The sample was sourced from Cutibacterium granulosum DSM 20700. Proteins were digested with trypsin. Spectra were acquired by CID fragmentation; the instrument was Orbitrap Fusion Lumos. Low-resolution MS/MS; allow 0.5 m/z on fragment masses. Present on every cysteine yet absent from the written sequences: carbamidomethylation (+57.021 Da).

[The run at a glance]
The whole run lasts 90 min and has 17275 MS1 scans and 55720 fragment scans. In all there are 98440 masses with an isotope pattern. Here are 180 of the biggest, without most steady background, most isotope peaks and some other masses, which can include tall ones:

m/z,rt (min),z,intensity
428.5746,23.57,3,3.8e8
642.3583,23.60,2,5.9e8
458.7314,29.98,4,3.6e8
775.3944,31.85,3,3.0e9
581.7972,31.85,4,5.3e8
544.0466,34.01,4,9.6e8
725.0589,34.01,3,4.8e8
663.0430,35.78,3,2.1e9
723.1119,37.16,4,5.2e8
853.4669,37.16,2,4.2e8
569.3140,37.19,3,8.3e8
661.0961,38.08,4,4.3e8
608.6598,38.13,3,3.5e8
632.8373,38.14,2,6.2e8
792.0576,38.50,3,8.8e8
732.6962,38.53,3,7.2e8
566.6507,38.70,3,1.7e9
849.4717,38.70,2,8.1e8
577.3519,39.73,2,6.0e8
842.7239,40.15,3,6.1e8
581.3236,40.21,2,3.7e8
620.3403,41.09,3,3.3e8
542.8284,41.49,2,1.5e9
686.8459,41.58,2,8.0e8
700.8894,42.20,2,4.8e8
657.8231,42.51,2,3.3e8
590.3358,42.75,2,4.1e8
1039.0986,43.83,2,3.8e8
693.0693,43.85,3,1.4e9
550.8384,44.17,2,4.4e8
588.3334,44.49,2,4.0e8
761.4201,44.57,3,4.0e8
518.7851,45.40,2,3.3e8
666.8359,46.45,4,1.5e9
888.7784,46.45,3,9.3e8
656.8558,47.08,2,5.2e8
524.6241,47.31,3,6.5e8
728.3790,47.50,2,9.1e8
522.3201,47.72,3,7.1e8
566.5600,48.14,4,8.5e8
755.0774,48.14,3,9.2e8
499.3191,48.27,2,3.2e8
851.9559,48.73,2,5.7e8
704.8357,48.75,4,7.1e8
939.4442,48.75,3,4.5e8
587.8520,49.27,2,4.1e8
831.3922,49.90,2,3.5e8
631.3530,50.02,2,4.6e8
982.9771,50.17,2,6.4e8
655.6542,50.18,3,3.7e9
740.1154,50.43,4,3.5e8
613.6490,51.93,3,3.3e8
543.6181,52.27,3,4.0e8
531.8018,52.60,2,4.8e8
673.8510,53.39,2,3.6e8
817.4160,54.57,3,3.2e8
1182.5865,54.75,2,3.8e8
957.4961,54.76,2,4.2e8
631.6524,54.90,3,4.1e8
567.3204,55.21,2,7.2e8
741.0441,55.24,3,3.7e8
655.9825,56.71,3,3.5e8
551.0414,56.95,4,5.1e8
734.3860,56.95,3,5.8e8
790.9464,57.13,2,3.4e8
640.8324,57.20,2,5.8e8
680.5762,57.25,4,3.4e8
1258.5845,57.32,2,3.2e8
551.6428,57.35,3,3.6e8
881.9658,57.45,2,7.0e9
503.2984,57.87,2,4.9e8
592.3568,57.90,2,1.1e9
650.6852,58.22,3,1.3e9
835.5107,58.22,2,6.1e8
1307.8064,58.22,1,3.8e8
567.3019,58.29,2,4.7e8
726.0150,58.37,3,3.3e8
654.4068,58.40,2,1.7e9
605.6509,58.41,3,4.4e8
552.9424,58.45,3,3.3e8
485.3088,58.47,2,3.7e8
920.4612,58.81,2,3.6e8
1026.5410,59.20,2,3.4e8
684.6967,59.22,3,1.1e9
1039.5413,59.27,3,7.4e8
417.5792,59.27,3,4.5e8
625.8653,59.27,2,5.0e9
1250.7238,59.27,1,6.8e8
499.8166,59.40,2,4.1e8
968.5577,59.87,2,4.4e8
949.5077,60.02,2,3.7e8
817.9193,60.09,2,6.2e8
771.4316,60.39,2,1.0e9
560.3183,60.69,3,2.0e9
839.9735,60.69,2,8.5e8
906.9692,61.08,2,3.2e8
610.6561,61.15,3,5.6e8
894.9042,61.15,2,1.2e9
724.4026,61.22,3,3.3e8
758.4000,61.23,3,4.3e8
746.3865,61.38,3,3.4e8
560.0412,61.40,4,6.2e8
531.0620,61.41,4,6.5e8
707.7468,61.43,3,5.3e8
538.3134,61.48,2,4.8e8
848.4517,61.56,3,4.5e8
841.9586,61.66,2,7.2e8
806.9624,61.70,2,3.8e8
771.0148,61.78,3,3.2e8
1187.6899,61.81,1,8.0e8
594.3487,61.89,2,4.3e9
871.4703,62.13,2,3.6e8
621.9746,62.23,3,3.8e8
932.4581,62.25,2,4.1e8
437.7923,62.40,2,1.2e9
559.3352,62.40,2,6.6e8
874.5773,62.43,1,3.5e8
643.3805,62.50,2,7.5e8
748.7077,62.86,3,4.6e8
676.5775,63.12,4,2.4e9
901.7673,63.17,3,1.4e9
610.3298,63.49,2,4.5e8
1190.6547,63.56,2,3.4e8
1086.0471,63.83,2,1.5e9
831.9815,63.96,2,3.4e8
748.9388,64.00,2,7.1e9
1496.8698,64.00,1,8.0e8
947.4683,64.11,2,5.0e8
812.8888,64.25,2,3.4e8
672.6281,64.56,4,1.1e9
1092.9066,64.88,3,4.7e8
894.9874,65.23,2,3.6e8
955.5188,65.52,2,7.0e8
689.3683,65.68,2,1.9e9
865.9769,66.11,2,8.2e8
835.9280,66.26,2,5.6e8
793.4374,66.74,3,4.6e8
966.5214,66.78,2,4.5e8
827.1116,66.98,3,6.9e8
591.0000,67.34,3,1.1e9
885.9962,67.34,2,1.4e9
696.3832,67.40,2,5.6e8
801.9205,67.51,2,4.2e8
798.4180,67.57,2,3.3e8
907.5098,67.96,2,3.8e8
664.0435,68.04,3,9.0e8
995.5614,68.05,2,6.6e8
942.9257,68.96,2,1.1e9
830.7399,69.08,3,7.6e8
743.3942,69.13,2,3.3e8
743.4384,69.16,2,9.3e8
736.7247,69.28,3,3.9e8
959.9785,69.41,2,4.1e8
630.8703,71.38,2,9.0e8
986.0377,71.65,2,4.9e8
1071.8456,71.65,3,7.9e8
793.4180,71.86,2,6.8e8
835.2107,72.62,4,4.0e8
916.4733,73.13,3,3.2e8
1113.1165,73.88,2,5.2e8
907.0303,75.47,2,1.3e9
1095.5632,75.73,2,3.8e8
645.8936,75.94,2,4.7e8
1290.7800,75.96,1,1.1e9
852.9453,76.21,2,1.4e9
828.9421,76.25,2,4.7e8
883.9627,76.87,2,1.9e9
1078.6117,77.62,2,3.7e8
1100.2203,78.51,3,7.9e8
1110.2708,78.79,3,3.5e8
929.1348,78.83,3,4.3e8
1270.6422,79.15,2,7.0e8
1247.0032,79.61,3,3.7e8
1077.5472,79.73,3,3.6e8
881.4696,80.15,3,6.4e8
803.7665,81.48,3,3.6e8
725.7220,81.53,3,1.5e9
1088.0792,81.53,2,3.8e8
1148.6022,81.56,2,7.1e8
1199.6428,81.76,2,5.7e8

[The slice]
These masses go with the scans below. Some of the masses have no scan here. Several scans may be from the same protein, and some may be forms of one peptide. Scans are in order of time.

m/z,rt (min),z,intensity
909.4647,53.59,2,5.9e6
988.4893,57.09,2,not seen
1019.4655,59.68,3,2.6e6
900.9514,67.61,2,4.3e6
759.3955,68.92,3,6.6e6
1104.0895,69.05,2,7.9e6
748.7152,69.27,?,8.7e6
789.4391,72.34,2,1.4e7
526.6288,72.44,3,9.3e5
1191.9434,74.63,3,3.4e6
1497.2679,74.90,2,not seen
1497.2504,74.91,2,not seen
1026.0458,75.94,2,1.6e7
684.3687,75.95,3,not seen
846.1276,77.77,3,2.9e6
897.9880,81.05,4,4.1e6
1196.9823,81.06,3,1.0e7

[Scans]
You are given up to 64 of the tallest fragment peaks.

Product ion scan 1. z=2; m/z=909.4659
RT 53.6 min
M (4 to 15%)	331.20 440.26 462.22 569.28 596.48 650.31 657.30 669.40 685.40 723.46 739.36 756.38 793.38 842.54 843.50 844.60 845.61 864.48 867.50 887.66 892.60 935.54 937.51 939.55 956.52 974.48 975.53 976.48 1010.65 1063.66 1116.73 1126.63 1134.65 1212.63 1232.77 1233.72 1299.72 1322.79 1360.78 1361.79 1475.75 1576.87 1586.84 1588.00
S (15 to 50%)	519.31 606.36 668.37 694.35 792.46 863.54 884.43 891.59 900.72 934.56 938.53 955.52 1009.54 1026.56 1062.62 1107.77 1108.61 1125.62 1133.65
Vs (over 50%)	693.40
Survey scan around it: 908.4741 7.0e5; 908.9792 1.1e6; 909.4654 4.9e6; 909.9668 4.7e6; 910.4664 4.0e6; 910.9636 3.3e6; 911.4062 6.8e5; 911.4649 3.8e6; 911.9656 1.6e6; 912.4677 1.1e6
Peak identities: 331.20 [y(3) +VGR]; 462.22 [y(4) +M]; 519.31 [y(5) +G]; 606.36 [y(6) +S]; 693.40 [y(7) +S]; 792.46 [y(8) +V]; 863.54 [y(9) +A]; 934.56 [y(10) +A]; 1062.62 [y(11) +Q]; 1133.65 [y(12) +A]; 1232.77 [y(13) +V]; 1360.78 [y(14) +Q]; 1475.75 [y(15) +D]; 1576.87 [y(16) +T]; 685.40 [b(6)]; 756.38 [b(7) +A]; 884.43 [b(8) +Q]; 955.52 [b(9) +A]; 1026.56 [b(10) +A]; 1125.62 [b(11) +V]; 1212.63 [b(12) +S]; 1299.72 [b(13) +S]; 1586.84 [b(16) +GMV]; 1116.73 [y(12)-NH3]; 440.26 [b(4)-H2O]; 569.28 [b(5)-NH3]; 668.37 [b(6)-NH3]; 739.36 [b(7)-NH3]; 867.50 [b(8)-NH3]; 937.51 [b(9)-H2O]; 938.53 [b(9)-NH3]; 1009.54 [b(10)-NH3]; 1107.77 [b(11)-H2O]; 1108.61 [b(11)-NH3]; 657.30 [a(6)]; 900.72 [prec-H2O++]; 669.40 [b(6)-NH3 M+1]; 694.35 [y(7) M+1]; 793.38 [y(8) M+1]; 864.48 [y(9) M+1]; 935.54 [y(10) M+1]; 939.55 [b(9)-NH3 M+1]; 956.52 [b(9) M+1]; 1010.65 [b(10)-NH3 M+1]; 1063.66 [y(11) M+1]; 1126.63 [b(11) M+1]; 1134.65 [y(12) M+1]; 1233.72 [y(13) M+1]; 1361.79 [y(14) M+1]; 1588.00 [b(16) M+1]
Top candidate: QITDQVAQAAVSSGMVGR
Posterior probability: 0.99
Other possibilities: none close
From: Thioredoxin (L860_03990, A0A9X5R3D4)

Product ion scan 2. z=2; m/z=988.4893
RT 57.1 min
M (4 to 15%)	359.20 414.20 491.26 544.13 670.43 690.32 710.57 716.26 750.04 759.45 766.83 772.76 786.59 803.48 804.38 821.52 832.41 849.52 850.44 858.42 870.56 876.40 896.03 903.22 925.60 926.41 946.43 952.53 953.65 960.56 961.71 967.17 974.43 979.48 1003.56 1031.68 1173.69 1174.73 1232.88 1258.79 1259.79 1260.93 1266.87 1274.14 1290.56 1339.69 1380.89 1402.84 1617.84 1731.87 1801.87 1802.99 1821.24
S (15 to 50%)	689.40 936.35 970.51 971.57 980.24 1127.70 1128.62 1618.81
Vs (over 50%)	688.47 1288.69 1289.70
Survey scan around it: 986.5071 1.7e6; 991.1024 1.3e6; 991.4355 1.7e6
Peak identities: 359.20 [y(3) +LAR]; 688.47 [y(6) +LSE]; 803.48 [y(7) +D]; 1127.70 [y(11)]; 849.52 [b(7)]; 946.43 [b(8) +P]; 1003.56 [b(9) +G]; 1173.69 [b(11) +AV]; 1288.69 [b(12) +D]; 1617.84 [b(15) +LSE]; 1801.87 [b(17) +LA]; 670.43 [y(6)-H2O]; 786.59 [y(7)-NH3]; 1266.87 [y(12)-NH3]; 1380.89 [y(13)-NH3]; 414.20 [b(4)-H2O]; 832.41 [b(7)-NH3]; 821.52 [a(7)]; 979.48 [prec-H2O++]; 689.40 [y(6) M+1]; 1128.62 [y(11) M+1]; 1174.73 [b(11) M+1]; 1289.70 [b(12) M+1]
Top candidate: (ac)-SSQSFNRPGAVDLSELAR
Posterior probability: 0.70
Other possibilities: none close
From: Thioredoxin (L860_03990, A0A9X5R3D4), if the peptide is right

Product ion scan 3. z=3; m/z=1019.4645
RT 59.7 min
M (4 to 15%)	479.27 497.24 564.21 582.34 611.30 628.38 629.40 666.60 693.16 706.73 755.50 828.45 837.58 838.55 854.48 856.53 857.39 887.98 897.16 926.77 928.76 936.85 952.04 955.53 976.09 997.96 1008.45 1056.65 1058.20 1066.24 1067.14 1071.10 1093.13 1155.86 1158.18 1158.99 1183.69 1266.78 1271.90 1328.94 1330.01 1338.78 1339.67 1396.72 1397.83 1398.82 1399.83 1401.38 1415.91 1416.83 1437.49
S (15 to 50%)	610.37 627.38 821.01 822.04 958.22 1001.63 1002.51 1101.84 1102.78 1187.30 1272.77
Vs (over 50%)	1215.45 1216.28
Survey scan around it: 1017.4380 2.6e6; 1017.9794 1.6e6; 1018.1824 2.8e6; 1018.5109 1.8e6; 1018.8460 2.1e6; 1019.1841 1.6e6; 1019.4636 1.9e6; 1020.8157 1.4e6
Peak identities: no assignments
Top candidate: not identified

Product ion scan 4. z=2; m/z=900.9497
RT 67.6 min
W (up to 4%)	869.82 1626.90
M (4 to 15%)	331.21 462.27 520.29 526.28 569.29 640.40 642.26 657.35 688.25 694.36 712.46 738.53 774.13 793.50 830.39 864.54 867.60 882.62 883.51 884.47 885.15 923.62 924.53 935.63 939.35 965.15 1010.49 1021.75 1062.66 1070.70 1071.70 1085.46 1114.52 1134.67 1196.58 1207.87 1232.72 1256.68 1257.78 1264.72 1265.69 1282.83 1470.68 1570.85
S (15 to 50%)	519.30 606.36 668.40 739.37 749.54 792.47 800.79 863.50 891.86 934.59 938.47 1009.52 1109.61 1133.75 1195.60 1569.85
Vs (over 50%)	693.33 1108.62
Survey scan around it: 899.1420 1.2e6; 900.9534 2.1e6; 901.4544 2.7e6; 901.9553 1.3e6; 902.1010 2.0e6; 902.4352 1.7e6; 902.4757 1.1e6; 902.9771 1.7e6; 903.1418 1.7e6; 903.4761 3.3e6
Compared with scan 1, the neutral mass is about 17.03 Da lighter. Shared peaks include that scan's y(6), y(7), y(8), y(9), y(10), y(11), y(12) and y(13). Moved by the same mass: scan 1's b(6) to 668.40, b(7) to 739.37, b(8) to 867.60, b(9) to 938.47, b(10) to 1009.52.
Peak identities: 331.21 [y(3) +VGR]; 462.27 [y(4) +M]; 519.30 [y(5) +G]; 606.36 [y(6) +S]; 693.33 [y(7) +S]; 792.47 [y(8) +V]; 863.50 [y(9) +A]; 934.59 [y(10) +A]; 1062.66 [y(11) +Q]; 1133.75 [y(12) +A]; 1232.72 [y(13) +V]; 738.53 [y(15)++ +DQ]; 569.29 [b(5)]; 668.40 [b(6) +V]; 739.37 [b(7) +A]; 867.60 [b(8) +Q]; 938.47 [b(9) +A]; 1009.52 [b(10) +A]; 1108.62 [b(11) +V]; 1195.60 [b(12) +S]; 1470.68 [b(15) +SGM]; 1569.85 [b(16) +V]; 1626.90 [b(17) +G]; 1264.72 [b(13)-H2O]; 640.40 [a(6)]; 891.86 [prec-H2O++]; 520.29 [y(5) M+1]; 694.36 [y(7) M+1]; 793.50 [y(8) M+1]; 864.54 [y(9) M+1]; 935.63 [y(10) M+1]; 939.35 [b(9) M+1]; 1010.49 [b(10) M+1]; 1109.61 [b(11) M+1]; 1134.67 [y(12) M+1]; 1196.58 [b(12) M+1]; 1570.85 [b(16) M+1]
Top candidate: (pyro)-QITDQVAQAAVSSGMVGR
Posterior probability: 0.99
Other possibilities: none close
From: Thioredoxin (L860_03990, A0A9X5R3D4)

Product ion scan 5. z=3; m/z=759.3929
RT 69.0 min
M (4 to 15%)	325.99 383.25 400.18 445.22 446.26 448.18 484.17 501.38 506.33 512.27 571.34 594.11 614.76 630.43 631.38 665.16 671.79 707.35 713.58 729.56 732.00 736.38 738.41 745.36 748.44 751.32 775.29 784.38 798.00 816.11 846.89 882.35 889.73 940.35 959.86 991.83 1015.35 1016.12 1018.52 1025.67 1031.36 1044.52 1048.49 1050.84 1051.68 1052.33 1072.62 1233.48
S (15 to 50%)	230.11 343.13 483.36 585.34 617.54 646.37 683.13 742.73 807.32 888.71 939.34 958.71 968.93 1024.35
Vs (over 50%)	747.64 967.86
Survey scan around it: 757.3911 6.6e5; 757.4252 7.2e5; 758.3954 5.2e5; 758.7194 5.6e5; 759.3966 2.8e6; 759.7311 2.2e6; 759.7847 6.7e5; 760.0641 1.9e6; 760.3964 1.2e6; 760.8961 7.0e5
Peak identities: 585.34 [y(5)]; 571.34 [y(10)++]; 614.76 [y(11)++ +S]; 671.79 [y(12)++ +L]; 448.18 [y(12)+++]; 742.73 [y(14)++ +AA]; 807.32 [y(15)++ +E]; 888.71 [y(16)++ +Y]; 939.34 [y(17)++ +T]; 967.86 [y(18)++ +G]; 1024.35 [y(19)++ +L]; 683.13 [y(19)+++]; 230.11 [b(2) +DN]; 343.13 [b(3) +L]; 400.18 [b(4) +G]; 501.38 [b(5) +T]; 1048.49 [b(10)]; 846.89 [b(16)++]; 1051.68 [b(20)++]; 798.00 [y(15)-H2O++]; 383.25 [b(4)-NH3]; 483.36 [b(5)-H2O]; 646.37 [b(6)-H2O]; 775.29 [b(7)-H2O]
Top candidate: DNLGTYEAALSMGVLRPEAIR
Posterior probability: 0.99
Other possibilities: none close
From: ABC transporter permease (L860_05445, A0A9X5LU76)

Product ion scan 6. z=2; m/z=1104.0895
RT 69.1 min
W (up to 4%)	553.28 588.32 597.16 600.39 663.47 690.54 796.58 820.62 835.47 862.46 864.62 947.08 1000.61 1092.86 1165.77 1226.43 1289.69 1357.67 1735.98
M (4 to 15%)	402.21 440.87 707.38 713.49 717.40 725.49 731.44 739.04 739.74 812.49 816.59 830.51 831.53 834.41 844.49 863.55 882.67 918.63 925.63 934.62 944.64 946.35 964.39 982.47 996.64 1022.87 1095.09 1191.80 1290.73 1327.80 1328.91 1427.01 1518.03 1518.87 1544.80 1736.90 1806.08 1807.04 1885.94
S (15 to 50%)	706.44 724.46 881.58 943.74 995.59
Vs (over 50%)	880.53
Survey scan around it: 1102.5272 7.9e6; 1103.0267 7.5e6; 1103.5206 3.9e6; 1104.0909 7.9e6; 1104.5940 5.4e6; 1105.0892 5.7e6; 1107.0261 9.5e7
Peak identities: 402.21 [y(3) +ARR]; 880.53 [y(8)]; 995.59 [y(9) +D]; 739.04 [y(14)++]; 796.58 [y(15)++ +D]; 731.44 [b(6)]; 844.49 [b(7) +L]; 943.74 [b(8) +V]; 1000.61 [b(9) +G]; 1327.80 [b(12) +PDD]; 1806.08 [b(17)]; 553.28 [y(5)-NH3]; 862.46 [y(8)-H2O]; 863.55 [y(8)-NH3]; 713.49 [b(6)-H2O]; 925.63 [b(8)-H2O]; 588.32 [a(5)]; 816.59 [a(7)]; 1095.09 [prec-H2O++]; 864.62 [y(8)-NH3 M+1]; 881.58 [y(8) M+1]; 944.64 [b(8) M+1]; 996.64 [y(9) M+1]; 1328.91 [b(12) M+1]; 1807.04 [b(17) M+1]
Top candidate: LLELFDLVGPDDPNVAPARR
Posterior probability: 0.90
Other possibilities: none close
From: Thioredoxin (L860_03990, A0A9X5R3D4)

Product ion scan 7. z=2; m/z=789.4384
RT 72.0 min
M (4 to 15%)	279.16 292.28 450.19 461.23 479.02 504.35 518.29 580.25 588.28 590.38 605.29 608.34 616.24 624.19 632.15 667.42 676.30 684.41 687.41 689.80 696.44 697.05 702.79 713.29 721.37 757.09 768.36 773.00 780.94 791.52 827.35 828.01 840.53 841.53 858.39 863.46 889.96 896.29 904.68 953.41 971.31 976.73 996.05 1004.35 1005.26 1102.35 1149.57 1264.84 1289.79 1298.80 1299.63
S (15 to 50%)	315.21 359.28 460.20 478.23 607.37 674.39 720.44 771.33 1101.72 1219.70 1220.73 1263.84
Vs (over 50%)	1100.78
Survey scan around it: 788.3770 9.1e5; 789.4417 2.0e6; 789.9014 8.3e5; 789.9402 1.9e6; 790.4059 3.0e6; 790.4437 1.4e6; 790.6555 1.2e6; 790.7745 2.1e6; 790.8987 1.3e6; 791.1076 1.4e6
Peak identities: 359.28 [y(3) +SPR]; 607.37 [y(5) +FT]; 720.44 [y(6) +L]; 791.52 [y(7) +A]; 904.68 [y(8) +L]; 1100.78 [y(10) +PV]; 1263.84 [y(11) +Y]; 696.44 [y(12)++ +Q]; 315.21 [b(3) +SVQ]; 478.23 [b(4) +Y]; 674.39 [b(6) +PV]; 858.39 [b(8) +LA]; 1219.70 [b(11) +LFT]; 590.38 [y(5)-NH3]; 840.53 [b(8)-H2O]; 841.53 [b(8)-NH3]; 1289.79 [b(12)-NH3]; 450.19 [a(4)]; 460.20 [y(4) or b(4)-H2O]; 608.34 [y(5) M+1]; 721.37 [y(6) M+1]; 1101.72 [y(10) M+1]; 1220.73 [b(11) M+1]; 1264.84 [y(11) M+1]
Top candidate: SVQYPVLALFTSPR
Posterior probability: 0.99
Other possibilities: none close
From: Thioredoxin (L860_03990, A0A9X5R3D4)

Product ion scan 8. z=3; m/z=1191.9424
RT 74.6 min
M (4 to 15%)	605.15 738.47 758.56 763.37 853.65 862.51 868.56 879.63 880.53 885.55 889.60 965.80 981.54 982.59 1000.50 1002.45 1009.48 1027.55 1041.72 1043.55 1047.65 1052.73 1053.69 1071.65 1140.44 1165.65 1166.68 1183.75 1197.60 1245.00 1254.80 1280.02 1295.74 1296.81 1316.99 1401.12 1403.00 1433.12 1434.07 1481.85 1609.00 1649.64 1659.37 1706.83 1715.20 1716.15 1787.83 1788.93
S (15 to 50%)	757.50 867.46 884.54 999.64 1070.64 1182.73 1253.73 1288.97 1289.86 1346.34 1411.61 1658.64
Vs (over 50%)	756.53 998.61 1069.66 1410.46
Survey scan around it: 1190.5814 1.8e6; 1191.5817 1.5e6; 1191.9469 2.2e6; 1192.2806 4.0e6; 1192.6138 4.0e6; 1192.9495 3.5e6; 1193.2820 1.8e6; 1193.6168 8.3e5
Peak identities: 756.53 [y(7)]; 884.54 [y(8) +Q]; 998.61 [y(9) +N]; 1069.66 [y(10) +A]; 1182.73 [y(11) +L]; 1295.74 [y(12) +L]; 1481.85 [y(14) +DA]; 1043.55 [y(20)++]; 1041.72 [b(10)]; 1787.83 [b(17)]; 965.80 [b(19)++ +AA]; 1288.97 [b(25)++]; 738.47 [y(7)-H2O]; 867.46 [y(8)-NH3]; 981.54 [y(9)-NH3]; 757.50 [y(7) M+1]; 868.56 [y(8)-NH3 M+1]; 885.55 [y(8) M+1]; 982.59 [y(9)-NH3 M+1]; 999.64 [y(9) M+1]; 1070.64 [y(10) M+1]; 1183.75 [y(11) M+1]
Top candidate: TAQAEQLIADGKFDEAVAAYDALLANQPNDAVLK
Posterior probability: 0.90
Other possibilities: none close
From: Thioredoxin (L860_03990, A0A9X5R3D4)

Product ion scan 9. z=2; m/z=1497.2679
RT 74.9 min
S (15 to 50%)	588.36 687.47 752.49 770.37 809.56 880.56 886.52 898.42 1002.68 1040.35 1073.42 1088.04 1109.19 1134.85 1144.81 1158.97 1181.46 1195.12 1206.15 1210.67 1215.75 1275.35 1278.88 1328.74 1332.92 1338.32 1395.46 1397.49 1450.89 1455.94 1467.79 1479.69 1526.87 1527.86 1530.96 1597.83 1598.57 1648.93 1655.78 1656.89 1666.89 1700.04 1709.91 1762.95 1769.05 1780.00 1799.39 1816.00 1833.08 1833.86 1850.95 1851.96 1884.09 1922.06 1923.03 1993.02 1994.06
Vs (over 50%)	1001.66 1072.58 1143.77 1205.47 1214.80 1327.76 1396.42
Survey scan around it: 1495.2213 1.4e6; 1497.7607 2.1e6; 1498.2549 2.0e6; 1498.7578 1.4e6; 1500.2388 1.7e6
Peak identities: 588.36 [y(6)]; 687.47 [y(7) +V]; 886.52 [y(9) +AQ]; 1001.66 [y(10) +D]; 1072.58 [y(11) +A]; 1143.77 [y(12) +A]; 1214.80 [y(13) +A]; 1327.76 [y(14) +L]; 1455.94 [y(15) +Q]; 1526.87 [y(16) +A]; 1655.78 [y(17) +E]; 1769.05 [y(18) +L]; 1884.09 [y(19) +D]; 770.37 [b(7)]; 898.42 [b(9) +GA]; 1467.79 [b(14)]; 1666.89 [b(16) +AQ]; 1780.00 [b(17) +L]; 1850.95 [b(18) +A]; 1922.06 [b(19) +A]; 1993.02 [b(20) +A]; 752.49 [b(7)-H2O]; 809.56 [b(8)-H2O]; 880.56 [b(9)-H2O]; 1450.89 [b(14)-NH3]; 1648.93 [b(16)-H2O]; 1762.95 [b(17)-NH3]; 1833.08 [b(18)-H2O]; 1002.68 [y(10) M+1]; 1073.42 [y(11) M+1]; 1144.81 [y(12) M+1]; 1215.75 [y(13) M+1]; 1328.74 [y(14) M+1]; 1527.86 [y(16) M+1]; 1656.89 [y(17) M+1]; 1851.96 [b(18) M+1]; 1923.03 [b(19) M+1]; 1994.06 [b(20) M+1]
Top candidate: ELLQSAQGAPDDLEAQLAAADAQVLGGDVK
Posterior probability: 0.90
Other possibilities: none close
From: Thioredoxin (L860_03990, A0A9X5R3D4)

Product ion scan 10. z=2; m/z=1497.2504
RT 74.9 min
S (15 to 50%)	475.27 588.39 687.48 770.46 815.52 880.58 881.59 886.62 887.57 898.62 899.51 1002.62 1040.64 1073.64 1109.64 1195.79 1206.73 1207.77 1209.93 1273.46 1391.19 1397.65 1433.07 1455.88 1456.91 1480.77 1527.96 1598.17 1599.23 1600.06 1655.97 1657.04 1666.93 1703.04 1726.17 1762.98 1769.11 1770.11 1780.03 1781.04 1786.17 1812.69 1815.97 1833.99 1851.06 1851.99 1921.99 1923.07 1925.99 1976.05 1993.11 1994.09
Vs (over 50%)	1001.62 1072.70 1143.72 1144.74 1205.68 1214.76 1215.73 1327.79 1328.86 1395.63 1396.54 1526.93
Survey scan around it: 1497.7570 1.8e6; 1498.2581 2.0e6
Same precursor as scan 9 and at about the same time. Recurring here: scan 9's y(11), y(12), y(13), y(14), y(15), y(16), y(17) and y(18).
Peak identities: 475.27 [y(5)]; 588.39 [y(6) +L]; 687.48 [y(7) +V]; 815.52 [y(8) +Q]; 886.62 [y(9) +A]; 1001.62 [y(10) +D]; 1072.70 [y(11) +A]; 1143.72 [y(12) +A]; 1214.76 [y(13) +A]; 1327.79 [y(14) +L]; 1455.88 [y(15) +Q]; 1526.93 [y(16) +A]; 1655.97 [y(17) +E]; 1769.11 [y(18) +L]; 1433.07 [y(29)++]; 770.46 [b(7)]; 898.62 [b(9) +GA]; 1666.93 [b(16)]; 1780.03 [b(17) +L]; 1851.06 [b(18) +A]; 1921.99 [b(19) +A]; 1993.11 [b(20) +A]; 880.58 [b(9)-H2O]; 881.59 [b(9)-NH3]; 1762.98 [b(17)-NH3]; 1833.99 [b(18)-NH3]; 1976.05 [b(20)-NH3]; 887.57 [y(9) M+1]; 899.51 [b(9) M+1]; 1002.62 [y(10) M+1]; 1073.64 [y(11) M+1]; 1144.74 [y(12) M+1]; 1215.73 [y(13) M+1]; 1328.86 [y(14) M+1]; 1456.91 [y(15) M+1]; 1527.96 [y(16) M+1]; 1657.04 [y(17) M+1]; 1770.11 [y(18) M+1]; 1781.04 [b(17) M+1]; 1851.99 [b(18) M+1]; 1994.09 [b(20) M+1]
Top candidate: ELLQSAQGAPDDLEAQLAAADAQVLGGDVK
Posterior probability: 0.90
Other possibilities: none close
From: Thioredoxin (L860_03990, A0A9X5R3D4)

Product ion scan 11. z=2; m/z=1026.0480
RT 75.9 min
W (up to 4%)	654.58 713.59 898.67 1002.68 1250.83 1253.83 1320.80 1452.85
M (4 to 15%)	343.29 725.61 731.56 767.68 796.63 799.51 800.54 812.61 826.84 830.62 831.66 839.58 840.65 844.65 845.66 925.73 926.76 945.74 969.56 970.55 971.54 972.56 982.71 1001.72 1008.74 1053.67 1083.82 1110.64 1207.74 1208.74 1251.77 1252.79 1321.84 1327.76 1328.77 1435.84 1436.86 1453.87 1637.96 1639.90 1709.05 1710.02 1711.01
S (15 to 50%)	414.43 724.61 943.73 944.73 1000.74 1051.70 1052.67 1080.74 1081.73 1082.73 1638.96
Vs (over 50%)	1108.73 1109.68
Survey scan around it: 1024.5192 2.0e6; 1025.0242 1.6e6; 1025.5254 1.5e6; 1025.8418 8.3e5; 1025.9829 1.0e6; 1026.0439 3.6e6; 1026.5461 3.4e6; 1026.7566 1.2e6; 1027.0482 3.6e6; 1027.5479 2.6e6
Compared with scan 6, the neutral mass is about 156.08 Da lighter. The peaks in common include that scan's b(6), b(7), b(8), b(9) and b(12). Shifted by that mass: that scan's y(8) to 724.61 (y(7) here), y(9) to 839.58 (y(8) here).
Peak identities: 343.29 [y(3) +PAR]; 414.43 [y(4) +A]; 724.61 [y(7) +PNV]; 839.58 [y(8) +D]; 1051.70 [y(10) +PD]; 1108.73 [y(11) +G]; 1207.74 [y(12) +V]; 1320.80 [y(13) +L]; 1435.84 [y(14) +D]; 969.56 [y(18)++]; 731.56 [b(6)]; 844.65 [b(7) +L]; 943.73 [b(8) +V]; 1000.74 [b(9) +G]; 1327.76 [b(12) +PDD]; 1637.96 [b(15) +PNV]; 1709.05 [b(16) +A]; 713.59 [b(6)-H2O]; 925.73 [b(8)-H2O]; 982.71 [b(9)-H2O]; 1080.74 [b(10)-NH3]; 725.61 [y(7) M+1]; 840.65 [y(8) M+1]; 845.66 [b(7) M+1]; 926.76 [b(8)-H2O M+1]; 944.73 [b(8) M+1]; 1001.72 [b(9) M+1]; 1052.67 [y(10) M+1]; 1109.68 [y(11) M+1]; 1208.74 [y(12) M+1]; 1328.77 [b(12) M+1]; 1436.86 [y(14) M+1]; 1710.02 [b(16) M+1]
Top candidate: LLELFDLVGPDDPNVAPAR
Posterior probability: 0.99
Other possibilities: none close
From: Thioredoxin (L860_03990, A0A9X5R3D4)

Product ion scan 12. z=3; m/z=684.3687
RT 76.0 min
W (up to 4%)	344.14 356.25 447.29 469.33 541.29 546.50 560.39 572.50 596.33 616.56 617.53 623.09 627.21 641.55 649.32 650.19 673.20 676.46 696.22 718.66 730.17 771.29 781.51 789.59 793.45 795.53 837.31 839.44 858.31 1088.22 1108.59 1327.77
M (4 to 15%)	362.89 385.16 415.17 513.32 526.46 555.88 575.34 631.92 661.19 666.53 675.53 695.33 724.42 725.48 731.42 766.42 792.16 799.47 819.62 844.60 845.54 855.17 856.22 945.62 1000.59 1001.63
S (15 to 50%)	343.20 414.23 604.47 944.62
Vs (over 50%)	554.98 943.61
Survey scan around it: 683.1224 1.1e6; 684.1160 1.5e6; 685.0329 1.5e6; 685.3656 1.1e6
Same neutral mass as scan 11, in a different charge state and at about the same time. Recurring here: that scan's b(8), b(9), b(12), y(3), y(4), y(7), y(8) and y(11).
Peak identities: 343.20 [y(3) +PAR]; 414.23 [y(4) +A]; 513.32 [y(5) +V]; 724.42 [y(7) +PN]; 839.44 [y(8) +D]; 526.46 [y(10)++ +PD]; 1108.59 [y(11) +G]; 554.98 [y(11)++]; 604.47 [y(12)++ +V]; 356.25 [b(3) +LLE]; 469.33 [b(4) +L]; 731.42 [b(6) +FD]; 844.60 [b(7) +L]; 943.61 [b(8) +V]; 1000.59 [b(9) +G]; 1327.77 [b(12) +PDD]; 819.62 [b(15)++ +PNV]; 415.17 [y(4) M+1]; 725.48 [y(7) M+1]; 845.54 [b(7) M+1]; 944.62 [b(8) M+1]; 1001.63 [b(9) M+1]
Top candidate: LLELFDLVGPDDPNVAPAR
Posterior probability: 0.99
Other possibilities: none close
From: Thioredoxin (L860_03990, A0A9X5R3D4)

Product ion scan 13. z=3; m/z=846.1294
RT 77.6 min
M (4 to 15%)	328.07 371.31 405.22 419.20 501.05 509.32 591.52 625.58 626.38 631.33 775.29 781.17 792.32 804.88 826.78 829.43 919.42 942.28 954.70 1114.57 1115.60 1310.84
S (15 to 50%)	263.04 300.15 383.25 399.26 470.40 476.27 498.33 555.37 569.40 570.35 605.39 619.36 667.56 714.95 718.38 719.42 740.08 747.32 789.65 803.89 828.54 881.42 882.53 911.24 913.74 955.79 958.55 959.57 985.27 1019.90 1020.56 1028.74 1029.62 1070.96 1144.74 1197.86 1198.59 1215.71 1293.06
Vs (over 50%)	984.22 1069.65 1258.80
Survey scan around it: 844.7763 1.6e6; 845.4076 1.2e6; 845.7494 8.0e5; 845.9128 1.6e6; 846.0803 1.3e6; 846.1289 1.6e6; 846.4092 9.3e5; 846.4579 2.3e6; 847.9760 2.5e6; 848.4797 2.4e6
Peak identities: no assignments
Top candidate: unidentified

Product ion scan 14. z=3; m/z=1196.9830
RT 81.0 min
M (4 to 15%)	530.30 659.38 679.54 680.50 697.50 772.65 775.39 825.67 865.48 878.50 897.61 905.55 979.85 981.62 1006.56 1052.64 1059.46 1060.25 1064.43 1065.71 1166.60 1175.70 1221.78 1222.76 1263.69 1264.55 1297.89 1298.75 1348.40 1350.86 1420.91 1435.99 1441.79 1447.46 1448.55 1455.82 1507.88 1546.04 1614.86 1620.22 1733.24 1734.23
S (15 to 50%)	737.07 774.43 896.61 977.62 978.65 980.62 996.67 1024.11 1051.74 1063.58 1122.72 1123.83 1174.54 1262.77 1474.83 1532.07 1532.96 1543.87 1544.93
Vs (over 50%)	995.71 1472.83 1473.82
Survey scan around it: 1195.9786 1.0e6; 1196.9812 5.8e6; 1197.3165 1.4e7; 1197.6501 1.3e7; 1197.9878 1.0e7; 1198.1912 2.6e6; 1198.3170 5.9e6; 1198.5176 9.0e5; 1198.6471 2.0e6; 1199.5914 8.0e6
Peak identities: 530.30 [y(4)]; 659.38 [y(5) +E]; 774.43 [y(6) +D]; 905.55 [y(7) +M]; 1006.56 [y(8) +T]; 1063.58 [y(9) +G]; 1262.77 [y(11) +AQ]; 1472.83 [y(13) +PL]; 737.07 [y(13)++]; 1543.87 [y(14) +A]; 772.65 [y(14)++]; 1614.86 [y(15) +A]; 1297.89 [y(25)++]; 1532.07 [y(30)++]; 697.50 [b(7)]; 825.67 [b(8) +Q]; 896.61 [b(9) +A]; 995.71 [b(10) +V]; 1435.99 [b(14)]; 1733.24 [b(17) +AII]; 1059.46 [b(22)++]; 1455.82 [y(13)-NH3]; 679.54 [b(7)-H2O]; 680.50 [b(7)-NH3]; 775.39 [y(6) M+1]; 897.61 [b(9) M+1]; 996.67 [b(10) M+1]; 1064.43 [y(9) M+1]; 1263.69 [y(11) M+1]; 1473.82 [y(13) M+1]; 1544.93 [y(14) M+1]; 1734.23 [b(17) M+1]
Top candidate: LAQTLGIQAVPMLVAIIGGQAAPLAQGTMDENQLR
Posterior probability: 0.99
Other possibilities: none close
From: Thioredoxin (L860_03990, A0A9X5R3D4)

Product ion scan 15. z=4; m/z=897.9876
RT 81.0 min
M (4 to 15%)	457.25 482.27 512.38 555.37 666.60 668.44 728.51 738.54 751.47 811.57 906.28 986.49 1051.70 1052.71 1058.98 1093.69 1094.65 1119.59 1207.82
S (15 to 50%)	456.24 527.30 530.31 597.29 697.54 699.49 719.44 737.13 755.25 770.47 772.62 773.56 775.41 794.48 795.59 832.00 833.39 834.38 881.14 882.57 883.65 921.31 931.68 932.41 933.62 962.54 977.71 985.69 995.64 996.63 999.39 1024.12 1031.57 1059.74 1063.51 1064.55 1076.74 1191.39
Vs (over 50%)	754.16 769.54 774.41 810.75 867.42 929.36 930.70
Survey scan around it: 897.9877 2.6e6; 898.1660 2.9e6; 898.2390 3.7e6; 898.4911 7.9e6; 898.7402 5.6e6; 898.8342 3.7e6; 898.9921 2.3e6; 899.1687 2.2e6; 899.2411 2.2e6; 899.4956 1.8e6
Same neutral mass as scan 14, in a different charge state and at about the same time. Recurring here: scan 14's b(7), b(10), y(4), y(6), y(9), y(13)++ and y(14)++.
Peak identities: 530.31 [y(4)]; 774.41 [y(6) +DE]; 1063.51 [y(9) +GTM]; 737.13 [y(13)++]; 772.62 [y(14)++ +A]; 929.36 [y(18)++]; 985.69 [y(19)++ +I]; 527.30 [b(5)]; 697.54 [b(7) +GI]; 995.64 [b(10) +QAV]; 867.42 [b(17)++]; 512.38 [y(4)-H2O]; 775.41 [y(6) M+1]; 996.63 [b(10) M+1]; 1064.55 [y(9) M+1]
Top candidate: LAQTLGIQAVPMLVAIIGGQAAPLAQGTMDENQLR
Posterior probability: 0.90
Other possibilities: none close
From: Thioredoxin (L860_03990, A0A9X5R3D4)

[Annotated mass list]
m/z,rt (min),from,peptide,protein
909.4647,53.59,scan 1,QITDQVAQAAVSSGMVGR,Thioredoxin (A0A9X5R3D4)
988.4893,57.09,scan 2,(ac)-SSQSFNRPGAVDLSELAR (uncertain),"Thioredoxin (A0A9X5R3D4), if the peptide is right"
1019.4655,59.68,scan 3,not assigned,-
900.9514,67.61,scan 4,(pyro)-QITDQVAQAAVSSGMVGR,Thioredoxin (A0A9X5R3D4)
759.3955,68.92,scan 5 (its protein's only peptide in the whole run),DNLGTYEAALSMGVLRPEAIR,ABC transporter permease (A0A9X5LU76) (rests on one peptide)
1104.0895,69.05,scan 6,LLELFDLVGPDDPNVAPARR,Thioredoxin (A0A9X5R3D4)
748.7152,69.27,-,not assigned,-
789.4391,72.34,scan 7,SVQYPVLALFTSPR,Thioredoxin (A0A9X5R3D4)
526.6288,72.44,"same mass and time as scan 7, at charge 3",SVQYPVLALFTSPR,Thioredoxin (A0A9X5R3D4)
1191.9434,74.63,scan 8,TAQAEQLIADGKFDEAVAAYDALLANQPNDAVLK,Thioredoxin (A0A9X5R3D4)
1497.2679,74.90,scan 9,ELLQSAQGAPDDLEAQLAAADAQVLGGDVK,Thioredoxin (A0A9X5R3D4)
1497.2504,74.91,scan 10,ELLQSAQGAPDDLEAQLAAADAQVLGGDVK,Thioredoxin (A0A9X5R3D4)
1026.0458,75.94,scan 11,LLELFDLVGPDDPNVAPAR,Thioredoxin (A0A9X5R3D4)
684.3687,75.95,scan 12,LLELFDLVGPDDPNVAPAR,Thioredoxin (A0A9X5R3D4)
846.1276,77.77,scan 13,not assigned,-
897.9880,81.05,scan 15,LAQTLGIQAVPMLVAIIGGQAAPLAQGTMDENQLR,Thioredoxin (A0A9X5R3D4)
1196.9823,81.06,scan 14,LAQTLGIQAVPMLVAIIGGQAAPLAQGTMDENQLR,Thioredoxin (A0A9X5R3D4)

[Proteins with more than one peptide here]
- Scans 1, 4, 6, 7, 8, 9, 10, 11, 12, 14 and 15: 7 peptides of Thioredoxin (L860_03990, A0A9X5R3D4). These scans cover residues 58-71, 106-158, 181-214, 233-262 and 287-306 of its 313 residues. Scan 2 may belong here too.